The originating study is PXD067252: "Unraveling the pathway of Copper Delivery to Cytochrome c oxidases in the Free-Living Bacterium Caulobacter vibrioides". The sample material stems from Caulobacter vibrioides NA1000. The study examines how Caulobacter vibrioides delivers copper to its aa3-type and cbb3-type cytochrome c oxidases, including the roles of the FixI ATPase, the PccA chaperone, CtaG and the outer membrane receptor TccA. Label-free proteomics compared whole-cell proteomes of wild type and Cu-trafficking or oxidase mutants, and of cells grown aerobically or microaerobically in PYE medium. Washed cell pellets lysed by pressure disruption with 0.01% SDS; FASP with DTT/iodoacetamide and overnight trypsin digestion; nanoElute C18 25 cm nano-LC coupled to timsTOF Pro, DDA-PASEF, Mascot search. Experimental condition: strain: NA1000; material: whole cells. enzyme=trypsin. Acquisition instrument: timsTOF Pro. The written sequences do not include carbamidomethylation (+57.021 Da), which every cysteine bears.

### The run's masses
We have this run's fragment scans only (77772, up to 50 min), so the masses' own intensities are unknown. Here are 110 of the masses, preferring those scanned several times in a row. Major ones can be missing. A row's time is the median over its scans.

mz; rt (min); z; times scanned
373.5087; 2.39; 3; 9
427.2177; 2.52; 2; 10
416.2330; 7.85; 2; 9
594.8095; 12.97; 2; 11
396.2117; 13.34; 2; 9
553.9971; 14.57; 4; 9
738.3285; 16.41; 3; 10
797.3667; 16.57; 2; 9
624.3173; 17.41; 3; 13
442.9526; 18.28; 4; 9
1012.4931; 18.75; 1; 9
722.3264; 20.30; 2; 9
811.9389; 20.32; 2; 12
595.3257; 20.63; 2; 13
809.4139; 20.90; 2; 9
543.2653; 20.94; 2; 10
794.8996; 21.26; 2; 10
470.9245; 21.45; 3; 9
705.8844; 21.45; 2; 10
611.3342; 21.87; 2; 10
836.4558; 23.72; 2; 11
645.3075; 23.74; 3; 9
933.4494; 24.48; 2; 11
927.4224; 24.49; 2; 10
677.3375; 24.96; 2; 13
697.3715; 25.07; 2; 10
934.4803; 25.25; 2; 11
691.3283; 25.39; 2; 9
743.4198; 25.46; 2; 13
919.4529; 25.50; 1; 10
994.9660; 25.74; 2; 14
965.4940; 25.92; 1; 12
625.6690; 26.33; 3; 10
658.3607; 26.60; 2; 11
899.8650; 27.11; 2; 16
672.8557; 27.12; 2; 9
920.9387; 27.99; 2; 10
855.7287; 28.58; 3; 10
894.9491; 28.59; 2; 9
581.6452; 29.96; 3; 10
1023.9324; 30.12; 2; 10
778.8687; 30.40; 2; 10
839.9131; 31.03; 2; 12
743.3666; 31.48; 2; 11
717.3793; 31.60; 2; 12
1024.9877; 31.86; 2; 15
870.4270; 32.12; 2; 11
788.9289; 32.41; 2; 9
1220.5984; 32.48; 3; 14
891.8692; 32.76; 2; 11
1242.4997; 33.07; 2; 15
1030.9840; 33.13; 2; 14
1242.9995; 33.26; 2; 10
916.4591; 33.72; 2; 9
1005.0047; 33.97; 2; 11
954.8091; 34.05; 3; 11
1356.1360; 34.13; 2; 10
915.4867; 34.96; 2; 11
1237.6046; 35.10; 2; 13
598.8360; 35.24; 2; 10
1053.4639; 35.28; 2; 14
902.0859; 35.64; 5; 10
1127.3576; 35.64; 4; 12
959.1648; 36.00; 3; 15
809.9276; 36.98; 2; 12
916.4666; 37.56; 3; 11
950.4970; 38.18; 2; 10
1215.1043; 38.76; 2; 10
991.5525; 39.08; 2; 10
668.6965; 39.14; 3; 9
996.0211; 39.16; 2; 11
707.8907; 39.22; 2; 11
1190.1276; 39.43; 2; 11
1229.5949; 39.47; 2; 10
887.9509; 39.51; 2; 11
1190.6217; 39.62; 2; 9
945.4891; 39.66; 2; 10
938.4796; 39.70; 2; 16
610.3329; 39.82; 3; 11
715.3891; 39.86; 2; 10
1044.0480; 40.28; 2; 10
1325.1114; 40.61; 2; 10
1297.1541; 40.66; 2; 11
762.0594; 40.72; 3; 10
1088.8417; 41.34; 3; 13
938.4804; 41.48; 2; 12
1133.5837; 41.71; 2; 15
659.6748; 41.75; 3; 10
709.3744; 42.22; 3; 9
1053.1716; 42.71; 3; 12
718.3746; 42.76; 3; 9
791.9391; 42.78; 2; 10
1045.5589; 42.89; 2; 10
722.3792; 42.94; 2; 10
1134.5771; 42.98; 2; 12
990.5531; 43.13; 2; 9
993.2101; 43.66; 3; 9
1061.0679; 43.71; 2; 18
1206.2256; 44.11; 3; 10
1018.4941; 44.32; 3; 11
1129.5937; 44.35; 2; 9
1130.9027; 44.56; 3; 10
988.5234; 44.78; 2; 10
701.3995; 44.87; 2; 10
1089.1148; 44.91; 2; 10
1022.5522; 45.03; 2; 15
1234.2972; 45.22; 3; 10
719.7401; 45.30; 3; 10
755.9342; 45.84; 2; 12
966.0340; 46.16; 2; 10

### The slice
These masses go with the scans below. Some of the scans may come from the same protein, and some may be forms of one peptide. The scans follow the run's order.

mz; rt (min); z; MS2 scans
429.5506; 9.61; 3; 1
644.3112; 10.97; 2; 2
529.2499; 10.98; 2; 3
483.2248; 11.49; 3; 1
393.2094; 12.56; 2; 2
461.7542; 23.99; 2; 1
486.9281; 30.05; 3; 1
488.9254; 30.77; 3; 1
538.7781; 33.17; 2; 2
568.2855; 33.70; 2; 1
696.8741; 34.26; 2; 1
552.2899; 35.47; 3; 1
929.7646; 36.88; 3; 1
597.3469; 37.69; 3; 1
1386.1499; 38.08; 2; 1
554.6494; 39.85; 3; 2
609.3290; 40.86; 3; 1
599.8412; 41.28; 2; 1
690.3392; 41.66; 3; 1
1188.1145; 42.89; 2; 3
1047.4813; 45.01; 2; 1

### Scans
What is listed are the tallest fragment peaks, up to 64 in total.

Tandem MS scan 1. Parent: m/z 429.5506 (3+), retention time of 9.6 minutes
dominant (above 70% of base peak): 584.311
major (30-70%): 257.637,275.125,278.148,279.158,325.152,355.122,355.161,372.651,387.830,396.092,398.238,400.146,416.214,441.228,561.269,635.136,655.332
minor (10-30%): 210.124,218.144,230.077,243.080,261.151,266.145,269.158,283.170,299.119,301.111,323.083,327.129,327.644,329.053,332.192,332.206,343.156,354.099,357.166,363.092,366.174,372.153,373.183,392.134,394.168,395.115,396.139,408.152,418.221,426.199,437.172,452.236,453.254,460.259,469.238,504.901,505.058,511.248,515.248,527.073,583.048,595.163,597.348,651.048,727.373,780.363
Peak assignments: y2 261.15 | y3 332.19 | y5 561.27 | b4 416.21 | b6 584.31 | b7 655.33 | b3-18 269.16
Assignment: TKGEPAAANDAKN (firm, 99%)

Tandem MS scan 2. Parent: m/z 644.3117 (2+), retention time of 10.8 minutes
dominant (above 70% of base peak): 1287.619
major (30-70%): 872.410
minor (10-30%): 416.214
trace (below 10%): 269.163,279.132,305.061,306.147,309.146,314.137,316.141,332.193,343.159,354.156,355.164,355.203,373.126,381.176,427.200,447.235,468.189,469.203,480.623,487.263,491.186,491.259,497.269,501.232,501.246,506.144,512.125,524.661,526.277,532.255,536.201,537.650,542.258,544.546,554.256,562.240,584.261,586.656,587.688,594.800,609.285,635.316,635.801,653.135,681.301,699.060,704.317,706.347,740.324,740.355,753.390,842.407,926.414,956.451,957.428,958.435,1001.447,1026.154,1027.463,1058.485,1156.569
Against scan 1, this peptide measures about 0.98 Da heavier. Shared peaks include scan 1's b4 and y3. Moved by the same mass: scan 1's y5 to 562.24.
Peak assignments: y3 332.19 | y5 562.24 | y7 704.32 | y9 872.41 | y10 1001.45 | y10(2+) 501.23 | y11 1058.49 | b4 416.21 | b10 956.45 | b11 1027.46 | b3-18 269.16 | prec-18(2+) 635.32 | prec-17(2+) 635.80 | prec 1287.62 | int(GEPA) 355.16
Assignment: TKGEPAAAN[+0.9840]DAKN (good, 90%)

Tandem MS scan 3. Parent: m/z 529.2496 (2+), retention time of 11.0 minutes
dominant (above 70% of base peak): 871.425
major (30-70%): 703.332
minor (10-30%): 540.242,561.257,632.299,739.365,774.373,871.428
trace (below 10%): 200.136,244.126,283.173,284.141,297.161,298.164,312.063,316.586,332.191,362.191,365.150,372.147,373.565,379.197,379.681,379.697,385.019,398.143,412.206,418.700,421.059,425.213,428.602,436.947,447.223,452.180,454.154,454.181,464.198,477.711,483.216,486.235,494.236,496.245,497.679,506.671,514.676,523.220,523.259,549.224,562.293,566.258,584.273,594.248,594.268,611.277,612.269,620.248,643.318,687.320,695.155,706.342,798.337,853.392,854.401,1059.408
Peak assignments: y3 332.19 | y4 447.22 | y5 561.26 | y6 632.30 | y7 703.33 | y8 774.37 | y9 871.43 | b7 611.28 | y2-17 244.13 | y9-17 854.40 | b7-17 594.25 | int(AAND) 372.15 | int(PAAAN) 425.21 | int(PAAAND) 540.24
Assignment: GEPAAANDAKN (firm, 99%)

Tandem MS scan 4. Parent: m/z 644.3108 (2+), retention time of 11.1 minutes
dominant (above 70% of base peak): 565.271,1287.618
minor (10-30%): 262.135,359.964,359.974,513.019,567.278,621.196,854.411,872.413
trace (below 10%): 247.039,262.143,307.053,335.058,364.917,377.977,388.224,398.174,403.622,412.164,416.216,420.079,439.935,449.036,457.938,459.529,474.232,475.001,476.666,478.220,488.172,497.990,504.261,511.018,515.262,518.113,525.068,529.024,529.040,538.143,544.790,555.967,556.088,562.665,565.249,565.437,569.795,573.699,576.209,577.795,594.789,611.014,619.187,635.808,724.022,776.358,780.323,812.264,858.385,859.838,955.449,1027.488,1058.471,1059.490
The same precursor as scan 2 and at about the same time. A modification may sit on another residue here, which would move the fragments between the two sites. Recurring here: scan 2's b4, y9 and y11.
Peak assignments: y2 262.14 | y9 872.41 | y11 1058.47 | b4 416.22 | b10 955.45 | b12(2+) 577.80 | y9-18 854.41 | b6-17 567.28 | prec-17(2+) 635.81 | prec 1287.62
Assignment: TKGEPAAANDAKN[+0.9840] (fair, 65%); or none of these (speculative, 35%)

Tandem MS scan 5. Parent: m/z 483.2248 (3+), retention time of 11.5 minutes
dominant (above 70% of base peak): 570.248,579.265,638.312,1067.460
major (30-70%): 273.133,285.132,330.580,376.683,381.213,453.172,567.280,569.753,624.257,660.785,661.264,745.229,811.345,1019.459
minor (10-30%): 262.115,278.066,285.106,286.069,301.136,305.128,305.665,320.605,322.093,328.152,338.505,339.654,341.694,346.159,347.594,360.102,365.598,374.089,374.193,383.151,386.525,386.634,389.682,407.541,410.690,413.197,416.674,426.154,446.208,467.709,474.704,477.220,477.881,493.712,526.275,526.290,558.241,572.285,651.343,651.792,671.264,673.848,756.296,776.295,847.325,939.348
Peak assignments: no ion series assigned
Assignment: none found

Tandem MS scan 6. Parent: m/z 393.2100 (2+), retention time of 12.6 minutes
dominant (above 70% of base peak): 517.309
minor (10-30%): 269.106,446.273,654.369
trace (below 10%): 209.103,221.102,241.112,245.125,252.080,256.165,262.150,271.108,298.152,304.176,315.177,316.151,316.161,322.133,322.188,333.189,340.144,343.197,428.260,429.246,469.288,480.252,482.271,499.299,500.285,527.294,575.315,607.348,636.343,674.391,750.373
Peak assignments: y2 262.15 | y3 333.19 | y4 446.27 | y5 517.31 | y6 654.37 | b2 269.11 | b3 340.14 | y2-17 245.13 | y3-18 315.18 | y3-17 316.16 | y4-18 428.26 | y4-17 429.25 | y5-18 499.30 | y5-17 500.29 | b3-18 322.13 | a2 241.11 | int(HA) 209.10 | int(AIA) 256.17 | int(HAI) 322.19 | int(AIAS) 343.20
Assignment: MHAIASR (firm, 99%)

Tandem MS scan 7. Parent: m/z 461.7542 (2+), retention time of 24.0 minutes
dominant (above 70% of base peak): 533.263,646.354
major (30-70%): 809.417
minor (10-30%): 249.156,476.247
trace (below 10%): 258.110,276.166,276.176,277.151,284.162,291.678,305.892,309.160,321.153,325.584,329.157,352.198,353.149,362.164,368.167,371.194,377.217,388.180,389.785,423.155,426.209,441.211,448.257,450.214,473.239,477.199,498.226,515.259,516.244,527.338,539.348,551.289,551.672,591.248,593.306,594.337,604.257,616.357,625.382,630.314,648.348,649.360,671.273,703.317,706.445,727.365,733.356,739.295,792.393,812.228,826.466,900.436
Peak assignments: y2 276.17 | y4 476.25 | y5 533.26 | y6 646.35 | y7 809.42 | b2 277.15 | y3-17 388.18 | y5-18 515.26 | y5-17 516.24 | y7-17 792.39 | a2 249.16 | int(GAE) 258.11 | int(IGAE) 371.19
Assignment: IYIGAETR (firm, 99%)

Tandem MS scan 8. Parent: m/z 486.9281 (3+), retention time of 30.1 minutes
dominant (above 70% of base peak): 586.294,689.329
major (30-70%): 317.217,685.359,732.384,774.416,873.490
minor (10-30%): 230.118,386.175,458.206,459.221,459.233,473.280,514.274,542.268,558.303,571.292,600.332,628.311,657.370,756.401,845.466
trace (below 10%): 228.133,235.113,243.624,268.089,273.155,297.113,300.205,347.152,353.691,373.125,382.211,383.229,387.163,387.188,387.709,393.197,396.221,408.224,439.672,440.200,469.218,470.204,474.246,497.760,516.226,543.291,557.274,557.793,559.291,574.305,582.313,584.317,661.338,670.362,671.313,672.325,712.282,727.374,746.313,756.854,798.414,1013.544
Peak assignments: y3 317.22 | y6 574.31 | y7 661.34 | y8 774.42 | y8(2+) 387.71 | y9 873.49 | b3 386.18 | b5 586.29 | b6 685.36 | y6-17 557.27 | y8-18 756.40 | b4-18 469.22 | b4-17 470.20 | b4-18(2+) 235.11 | b10-17(2+) 497.76 | a6 657.37
Assignment: RNDTVVLSS[-18.0106]GMIGK (speculative, 35%); or RNDTVVLS[-18.0106]SGMIGK (speculative, 5%); or none of these (tentative, 60%)
These differ only in where the modification sits.

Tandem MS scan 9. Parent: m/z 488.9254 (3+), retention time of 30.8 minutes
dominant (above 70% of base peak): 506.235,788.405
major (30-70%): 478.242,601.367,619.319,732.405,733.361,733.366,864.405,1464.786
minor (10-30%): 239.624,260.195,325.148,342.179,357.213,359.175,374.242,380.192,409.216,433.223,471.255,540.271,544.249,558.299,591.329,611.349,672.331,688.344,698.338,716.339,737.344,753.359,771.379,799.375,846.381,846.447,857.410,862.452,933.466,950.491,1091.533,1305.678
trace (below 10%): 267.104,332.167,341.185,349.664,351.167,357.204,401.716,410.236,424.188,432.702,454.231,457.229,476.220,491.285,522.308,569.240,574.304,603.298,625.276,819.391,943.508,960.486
Peak assignments: y2 260.20 | y3 374.24 | y5 601.37 | y6 732.41 | y7 846.45 | y10(3+) 409.22 | b4 506.24 | b5 619.32 | b6 733.36 | b7 864.41 | b7(2+) 432.70 | b9 1091.53 | b10(2+) 603.30 | y3-17 357.21 | y4-17 471.26 | b3-18 351.17 | b6-17 716.34 | b7-18 846.38 | b7-17(2+) 424.19 | a3 341.19 | a4 478.24 | int(LNN) 342.18 | int(LNM) 359.18 | int(EHL) 380.19
Assignment: [-17.0265]-QKEHLNMLNNLK (firm, 99%)

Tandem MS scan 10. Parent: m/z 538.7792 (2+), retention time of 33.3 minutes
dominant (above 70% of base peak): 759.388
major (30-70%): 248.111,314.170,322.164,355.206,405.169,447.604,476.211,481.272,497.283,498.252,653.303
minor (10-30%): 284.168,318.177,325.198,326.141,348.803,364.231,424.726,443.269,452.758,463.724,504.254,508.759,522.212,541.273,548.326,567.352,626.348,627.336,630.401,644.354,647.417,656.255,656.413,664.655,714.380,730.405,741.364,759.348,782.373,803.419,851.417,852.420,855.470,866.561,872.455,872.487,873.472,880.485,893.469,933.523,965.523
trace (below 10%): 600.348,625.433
Peak assignments: y2 284.17 | y3 355.21 | y5 497.28 | y6 644.35 | y7 759.39 | y8 872.46 | b3 318.18 | y6-17 627.34 | y6-17(2+) 314.17 | y7-18 741.36
Assignment: GFIDFAAAHK (firm, 99%)

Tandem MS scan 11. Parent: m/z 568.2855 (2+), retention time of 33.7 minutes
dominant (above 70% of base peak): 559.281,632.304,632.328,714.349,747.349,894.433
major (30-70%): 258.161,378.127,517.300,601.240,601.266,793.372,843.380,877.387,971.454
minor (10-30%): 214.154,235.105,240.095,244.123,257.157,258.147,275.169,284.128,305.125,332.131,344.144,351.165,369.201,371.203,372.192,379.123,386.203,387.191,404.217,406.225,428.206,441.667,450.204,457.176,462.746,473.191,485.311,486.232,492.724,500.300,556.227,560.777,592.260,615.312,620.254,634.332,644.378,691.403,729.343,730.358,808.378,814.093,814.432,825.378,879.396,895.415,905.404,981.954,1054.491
Peak assignments: y2 275.17 | y3 404.22 | y4 517.30 | y5 632.33 | y6 747.35 | y7 894.43 | y2-17 258.15 | y3-18 386.20 | y3-17 387.19 | y6-18 729.34 | y7-17 877.39 | b3-18 371.20 | b3-17 372.19 | b4-18 486.23 | b5-18 601.27 | b6-18 714.35 | b7-18 843.38 | b8-18 971.45 | a2 214.15 | prec-18(2+) 559.28 | int(DDL) 344.14 | int(DDLE) 473.19
Assignment: QLFDDLEQK (firm, 99%)

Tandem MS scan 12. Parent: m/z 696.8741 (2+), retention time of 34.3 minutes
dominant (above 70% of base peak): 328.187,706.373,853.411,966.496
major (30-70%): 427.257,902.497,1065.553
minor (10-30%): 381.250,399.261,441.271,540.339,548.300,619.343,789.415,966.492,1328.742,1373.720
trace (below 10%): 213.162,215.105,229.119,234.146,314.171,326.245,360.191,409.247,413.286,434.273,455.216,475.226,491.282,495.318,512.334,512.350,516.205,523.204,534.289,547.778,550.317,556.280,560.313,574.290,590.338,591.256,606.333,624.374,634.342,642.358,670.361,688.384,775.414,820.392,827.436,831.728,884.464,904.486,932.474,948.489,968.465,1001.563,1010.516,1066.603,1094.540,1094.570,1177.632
Peak assignments: y2 234.15 | y5 491.28 | y6 548.30 | y7 619.34 | y8 706.37 | y9 853.41 | y10 966.49 | y11 1065.55 | b2 215.11 | b3 328.19 | b4 427.26 | b5 540.34 | y9-64 789.42 | y10-64 902.50 | y10-18 948.49 | y11-64 1001.56 | b4-18 409.25 | b8-18 827.44 | b9-18 884.46 | a4 399.26 | int(LV) 213.16 | int(DL) 229.12 | int(LVL) 326.25 | int(DLVL) 441.27
Assignment: VDLVLM[+15.9949]SAGGSISK (firm, 99%)

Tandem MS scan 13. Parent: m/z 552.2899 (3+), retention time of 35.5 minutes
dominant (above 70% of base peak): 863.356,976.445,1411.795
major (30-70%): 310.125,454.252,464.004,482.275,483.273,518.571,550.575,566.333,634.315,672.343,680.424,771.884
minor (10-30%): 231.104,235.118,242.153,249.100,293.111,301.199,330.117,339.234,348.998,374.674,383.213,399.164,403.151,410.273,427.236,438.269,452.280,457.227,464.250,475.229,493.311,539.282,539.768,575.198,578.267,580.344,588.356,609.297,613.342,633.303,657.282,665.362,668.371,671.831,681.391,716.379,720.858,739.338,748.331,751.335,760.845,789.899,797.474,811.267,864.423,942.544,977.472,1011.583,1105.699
Peak assignments: y5 633.30 | y6 748.33 | y6(2+) 374.67 | y7 863.36 | y8 976.45 | y12(2+) 671.83 | b3 242.15 | b7 580.34 | y11-18(2+) 634.32
Assignment: IGAAGPIVIDN[+0.9840]SSHFR (good, 85%); or none of these (speculative, 15%)

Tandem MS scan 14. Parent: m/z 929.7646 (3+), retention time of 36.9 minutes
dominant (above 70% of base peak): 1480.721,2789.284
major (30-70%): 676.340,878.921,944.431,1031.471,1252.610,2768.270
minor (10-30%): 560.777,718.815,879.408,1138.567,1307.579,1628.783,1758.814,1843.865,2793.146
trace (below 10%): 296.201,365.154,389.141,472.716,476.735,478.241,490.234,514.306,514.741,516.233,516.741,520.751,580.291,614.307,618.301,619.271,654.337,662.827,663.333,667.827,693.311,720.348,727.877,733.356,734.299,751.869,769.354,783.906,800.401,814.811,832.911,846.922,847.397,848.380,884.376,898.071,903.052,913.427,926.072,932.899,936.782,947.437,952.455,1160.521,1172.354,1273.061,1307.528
Peak assignments: y4 490.23 | y5 619.27 | y6 734.30 | y7 847.40 | y8 944.43 | y8(2+) 472.72 | y9 1031.47 | y9(2+) 516.23 | y10 1160.52 | y11 1307.58 | y12(2+) 718.82 | b3 296.20 | b9 952.46 | b9(2+) 476.74 | b11 1138.57 | b12 1252.61 | b13(2+) 676.34 | b14 1480.72 | b16(2+) 878.92 | b17 1843.87 | b11-18(2+) 560.78 | b12-17(2+) 618.30 | b13-17(2+) 667.83 | b17-18(2+) 913.43
Assignment: VPVM[+15.9949]VGHSESVNVEFESPLDEDEAR (firm, 99%)

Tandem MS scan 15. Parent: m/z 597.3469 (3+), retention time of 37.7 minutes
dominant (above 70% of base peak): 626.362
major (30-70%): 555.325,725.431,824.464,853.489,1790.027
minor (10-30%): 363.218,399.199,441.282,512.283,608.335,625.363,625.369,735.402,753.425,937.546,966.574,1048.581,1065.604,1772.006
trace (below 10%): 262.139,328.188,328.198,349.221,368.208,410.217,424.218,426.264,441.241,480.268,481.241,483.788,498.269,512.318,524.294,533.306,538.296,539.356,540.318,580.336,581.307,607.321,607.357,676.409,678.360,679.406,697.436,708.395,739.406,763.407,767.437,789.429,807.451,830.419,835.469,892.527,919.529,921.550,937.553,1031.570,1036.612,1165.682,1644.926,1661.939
Peak assignments: y2 262.14 | y3 399.20 | y4 512.28 | y5 625.37 | y6 753.43 | y7 824.46 | y8 937.55 | y9 1065.60 | y9(2+) 533.31 | y14(2+) 767.44 | y16 1661.94 | b4 328.20 | b5 441.28 | b6 555.33 | b7 626.36 | b8 725.43 | b8(2+) 363.22 | b9 853.49 | b10 966.57 | b10(2+) 483.79 | y5-18 607.36 | y5-17 608.34 | y6-18(2+) 368.21 | y8-18 919.53 | y9-17 1048.58 | b6-17 538.30 | a8 697.44 | prec 1790.03
Assignment: KGAALNAVQIAQLLHDK (firm, 99%)

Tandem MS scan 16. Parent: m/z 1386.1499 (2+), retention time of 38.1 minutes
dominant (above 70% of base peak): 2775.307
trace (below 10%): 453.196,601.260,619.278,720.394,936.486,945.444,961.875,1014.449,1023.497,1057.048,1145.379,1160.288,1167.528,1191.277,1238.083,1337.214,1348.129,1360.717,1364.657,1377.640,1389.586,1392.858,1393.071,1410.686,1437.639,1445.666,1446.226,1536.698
Peak assignments: y5 619.28 | b7 720.39 | b10 1023.50 | y5-18 601.26 | y9-17 1014.45 | prec-17(2+) 1377.64
Assignment: VPVMVGHSESVNVEFESPLDEDEAR (tentative, 60%); or none of these (tentative, 40%)

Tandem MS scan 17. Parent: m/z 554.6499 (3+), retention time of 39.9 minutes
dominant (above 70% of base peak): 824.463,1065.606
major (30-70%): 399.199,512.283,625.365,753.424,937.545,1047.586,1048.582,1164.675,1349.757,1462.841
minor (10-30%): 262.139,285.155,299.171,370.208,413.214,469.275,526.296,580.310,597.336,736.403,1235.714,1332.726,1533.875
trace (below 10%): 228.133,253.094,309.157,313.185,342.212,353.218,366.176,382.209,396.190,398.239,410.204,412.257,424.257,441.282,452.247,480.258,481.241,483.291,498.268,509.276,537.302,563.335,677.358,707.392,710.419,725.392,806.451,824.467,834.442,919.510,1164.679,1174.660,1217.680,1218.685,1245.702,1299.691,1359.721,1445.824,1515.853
Compared with scan 15, this peptide measures about 128.09 Da lighter. The peaks in common include scan 15's y2, y3, y4, y5, y6, y7, y8 and y9. Shifted by that mass: that scan's b5 to 313.19 (b4 here), b7 to 498.27 (b6 here), b8 to 597.34 (b7 here), b9 to 725.39 (b8 here), y16 to 1533.88 (y14 here).
Peak assignments: y2 262.14 | y3 399.20 | y4 512.28 | y5 625.37 | y6 753.42 | y7 824.46 | y8 937.55 | y8(2+) 469.28 | y9 1065.61 | y10 1164.68 | y11 1235.71 | y12 1349.76 | y13 1462.84 | y14 1533.88 | b4 313.19 | b6 498.27 | b7 597.34 | b8 725.39 | y6-17 736.40 | y7-18 806.45 | y9-18 1047.59 | y9-17 1048.58 | y11-17 1218.69 | y12-17 1332.73 | y13-17 1445.82 | b5-17 410.20 | b6-18 480.26 | b6-17 481.24 | b7-17 580.31 | b8-18 707.39 | int(LN) 228.13 | int(HD) 253.09 | int(NAV) 285.16 | int(ALN) 299.17 | int(LHD) 366.18 | int(AALN) 370.21 | int(LNAV) 398.24 | int(AVQI) 412.26 | int(NAVQ) 413.21
Assignment: GAALNAVQIAQLLHDK (firm, 99%)

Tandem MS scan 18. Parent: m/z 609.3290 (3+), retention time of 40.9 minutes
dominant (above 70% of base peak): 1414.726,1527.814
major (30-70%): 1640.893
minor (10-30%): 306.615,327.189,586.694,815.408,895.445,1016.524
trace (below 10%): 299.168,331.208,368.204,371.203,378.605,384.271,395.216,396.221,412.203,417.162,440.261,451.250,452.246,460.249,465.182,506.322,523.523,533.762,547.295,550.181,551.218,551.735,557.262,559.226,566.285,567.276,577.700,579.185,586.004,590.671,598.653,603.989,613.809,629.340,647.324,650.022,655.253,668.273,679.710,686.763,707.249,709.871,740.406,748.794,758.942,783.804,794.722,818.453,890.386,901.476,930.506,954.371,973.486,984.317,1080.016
Peak assignments: y3 331.21 | y4 460.25 | y8 901.48 | y8(2+) 451.25 | y9 1016.52 | y13 1414.73 | y14 1527.81 | y15 1640.89 | b3 299.17 | y10-18(2+) 557.26 | y11-18(2+) 613.81 | b5-17 452.25 | int(DVR) 371.20
Assignment: GQLIGLLDDVRDAEGVR (good, 90%)

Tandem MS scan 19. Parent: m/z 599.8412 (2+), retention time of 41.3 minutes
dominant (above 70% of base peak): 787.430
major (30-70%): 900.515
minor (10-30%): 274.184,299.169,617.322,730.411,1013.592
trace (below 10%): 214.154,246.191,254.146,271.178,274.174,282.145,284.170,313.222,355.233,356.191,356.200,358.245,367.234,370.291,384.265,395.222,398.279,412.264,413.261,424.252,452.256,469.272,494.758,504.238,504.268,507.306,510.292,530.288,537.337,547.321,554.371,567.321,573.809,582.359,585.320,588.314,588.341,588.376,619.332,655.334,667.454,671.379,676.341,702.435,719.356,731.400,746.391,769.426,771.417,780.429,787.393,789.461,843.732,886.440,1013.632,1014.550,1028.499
Against scan 18, this peptide measures about 627.30 Da lighter. Shared peaks include scan 18's b3. Moved by the same mass: that scan's y8 to 274.18 (y2 here), y13 to 787.43 (y7 here), y14 to 900.52 (y8 here), y15 to 1013.59 (y9 here).
Peak assignments: y2 274.18 | y4 504.24 | y5 617.32 | y6 730.41 | y7 787.43 | y8 900.52 | y9 1013.59 | y9(2+) 507.31 | b3 299.17 | b5 469.27 | b6 582.36 | y7-18 769.43 | b3-17 282.15 | b4-17 395.22 | b5-17 452.26 | a3 271.18 | int(QLI) 355.23
Assignment: GQLIGLLDDVR (firm, 99%)

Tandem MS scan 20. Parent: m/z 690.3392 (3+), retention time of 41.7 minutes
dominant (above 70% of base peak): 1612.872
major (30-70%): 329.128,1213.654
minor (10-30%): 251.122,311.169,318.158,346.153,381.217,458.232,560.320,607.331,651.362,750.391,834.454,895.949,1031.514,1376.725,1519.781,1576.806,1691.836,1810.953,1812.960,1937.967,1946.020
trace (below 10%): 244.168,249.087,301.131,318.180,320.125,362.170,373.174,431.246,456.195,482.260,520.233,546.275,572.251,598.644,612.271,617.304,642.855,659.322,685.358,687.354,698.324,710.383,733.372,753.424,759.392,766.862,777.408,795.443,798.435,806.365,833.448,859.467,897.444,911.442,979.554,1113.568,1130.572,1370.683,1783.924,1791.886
Peak assignments: y4 560.32 | y7 859.47 | y9 1031.51 | y10 1130.57 | y13 1519.78 | y14 1576.81 | y15 1691.84 | y16(2+) 895.95 | y17 1937.97 | y10-17 1113.57 | a2 251.12 | int(GFL) 318.18 | int(DGF) 320.13 | int(FVD) 362.17
Assignment: MFVDGFLEVGDVAEQEKR (firm, 99%)

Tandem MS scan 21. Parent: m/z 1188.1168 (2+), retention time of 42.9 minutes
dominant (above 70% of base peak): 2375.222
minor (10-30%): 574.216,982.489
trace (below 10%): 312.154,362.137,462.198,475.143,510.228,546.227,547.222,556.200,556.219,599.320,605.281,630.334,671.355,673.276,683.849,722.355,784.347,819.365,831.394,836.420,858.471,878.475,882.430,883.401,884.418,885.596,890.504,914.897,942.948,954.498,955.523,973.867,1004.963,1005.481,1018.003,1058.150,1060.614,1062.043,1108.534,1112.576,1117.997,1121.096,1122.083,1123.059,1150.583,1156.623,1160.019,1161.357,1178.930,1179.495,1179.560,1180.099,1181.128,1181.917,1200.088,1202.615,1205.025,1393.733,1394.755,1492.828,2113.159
Peak assignments: y13 1393.73 | y14 1492.83 | y20 2113.16 | b4 475.14 | b5 574.22 | b7 784.35 | b9 982.49 | b5-18 556.20 | a9 954.50 | prec 2375.22
Assignment: M[+15.9949]DPDVPLVVPEVNPEAVNSLPK (tentative, 45%); or M[+15.9949]DPDVPLVVPEVNPEAVNSIPK (tentative, 45%)
The I/L forms fit the peaks equally well.

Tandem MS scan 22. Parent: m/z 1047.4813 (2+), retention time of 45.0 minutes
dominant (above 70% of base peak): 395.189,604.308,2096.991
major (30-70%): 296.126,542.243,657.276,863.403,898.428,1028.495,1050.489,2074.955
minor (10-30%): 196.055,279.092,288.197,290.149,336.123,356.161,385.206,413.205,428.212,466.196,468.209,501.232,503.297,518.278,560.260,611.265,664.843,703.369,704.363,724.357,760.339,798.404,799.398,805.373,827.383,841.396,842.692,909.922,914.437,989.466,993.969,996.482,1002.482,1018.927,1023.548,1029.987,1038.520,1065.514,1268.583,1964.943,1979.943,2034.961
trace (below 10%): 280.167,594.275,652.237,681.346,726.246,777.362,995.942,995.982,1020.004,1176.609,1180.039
Peak assignments: y5 604.31 | y6 703.37 | y7 863.40 | y14(2+) 841.40 | b4 413.21 | b5 542.24 | b6 657.28 | b8 827.38 | b9 898.43 | b3-18 296.13 | b4-18 395.19 | int(LAFW) 518.28
Assignment: DPTVEN[+0.9840]GLAFWCVSDNLR (fair, 75%); or none of these (speculative, 25%)

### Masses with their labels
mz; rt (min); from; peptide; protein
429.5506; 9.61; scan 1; TKGEPAAANDAKN; Sec translocon accessory complex subunit YajC (A0A0H3CB17)
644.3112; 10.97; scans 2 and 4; TKGEPAAAN[+0.9840]DAKN; Sec translocon accessory complex subunit YajC (A0A0H3CB17)
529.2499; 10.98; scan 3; GEPAAANDAKN; Sec translocon accessory complex subunit YajC (A0A0H3CB17)
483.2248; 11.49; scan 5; not assigned; -
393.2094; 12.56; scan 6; MHAIASR; asd
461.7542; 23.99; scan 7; IYIGAETR; hrcA
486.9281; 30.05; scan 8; RNDTVVLSS[-18.0106]GMIGK (only a guess); Sec translocon accessory complex subunit YajC (A0A0H3CB17), if the peptide is right
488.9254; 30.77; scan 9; [-17.0265]-QKEHLNMLNNLK; Sec translocon accessory complex subunit YajC (A0A0H3CB17)
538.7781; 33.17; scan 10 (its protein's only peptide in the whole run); GFIDFAAAHK; Alpha-glucosidase (A0A0H3C6M8) (rests on one peptide)
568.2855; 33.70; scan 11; QLFDDLEQK; hrcA
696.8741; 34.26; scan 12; VDLVLM[+15.9949]SAGGSISK; asd
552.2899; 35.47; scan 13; IGAAGPIVIDN[+0.9840]SSHFR; asd
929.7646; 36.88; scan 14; VPVM[+15.9949]VGHSESVNVEFESPLDEDEAR; asd
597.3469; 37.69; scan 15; KGAALNAVQIAQLLHDK; asd
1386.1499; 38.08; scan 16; VPVMVGHSESVNVEFESPLDEDEAR (uncertain); asd, if the peptide is right
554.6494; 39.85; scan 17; GAALNAVQIAQLLHDK; asd
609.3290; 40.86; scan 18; GQLIGLLDDVRDAEGVR; hrcA
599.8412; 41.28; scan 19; GQLIGLLDDVR; hrcA
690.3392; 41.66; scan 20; MFVDGFLEVGDVAEQEKR; hrcA
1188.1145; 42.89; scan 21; M[+15.9949]DPDVPLVVPEVNPEAVNSLPK (I or L uncertain); asd
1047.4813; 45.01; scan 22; DPTVEN[+0.9840]GLAFWCVSDNLR (uncertain); asd, if the peptide is right

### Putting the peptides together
- Scans 1, 2, 3 and 9: 3 peptides of Sec translocon accessory complex subunit YajC (CCNA_02071, A0A0H3CB17). These scans cover residues 35-46 and 91-103 of its 103 residues. Scans 4 and 8 may belong here too.
- Scans 6, 12, 13, 14, 15, 17 and 21: 7 peptides of Aspartate-semialdehyde dehydrogenase (asd, A0A0H3C356). These scans cover residues 32-38, 65-78, 84-121, 235-259 and 317-333 of its 342 residues. Scans 16 and 22 may belong here too.
- Scans 7, 11, 18, 19 and 20: 5 peptides of Heat-inducible transcription repressor HrcA (hrcA, B8GXP3). These scans cover residues 88-105 and 270-303 of its 358 residues.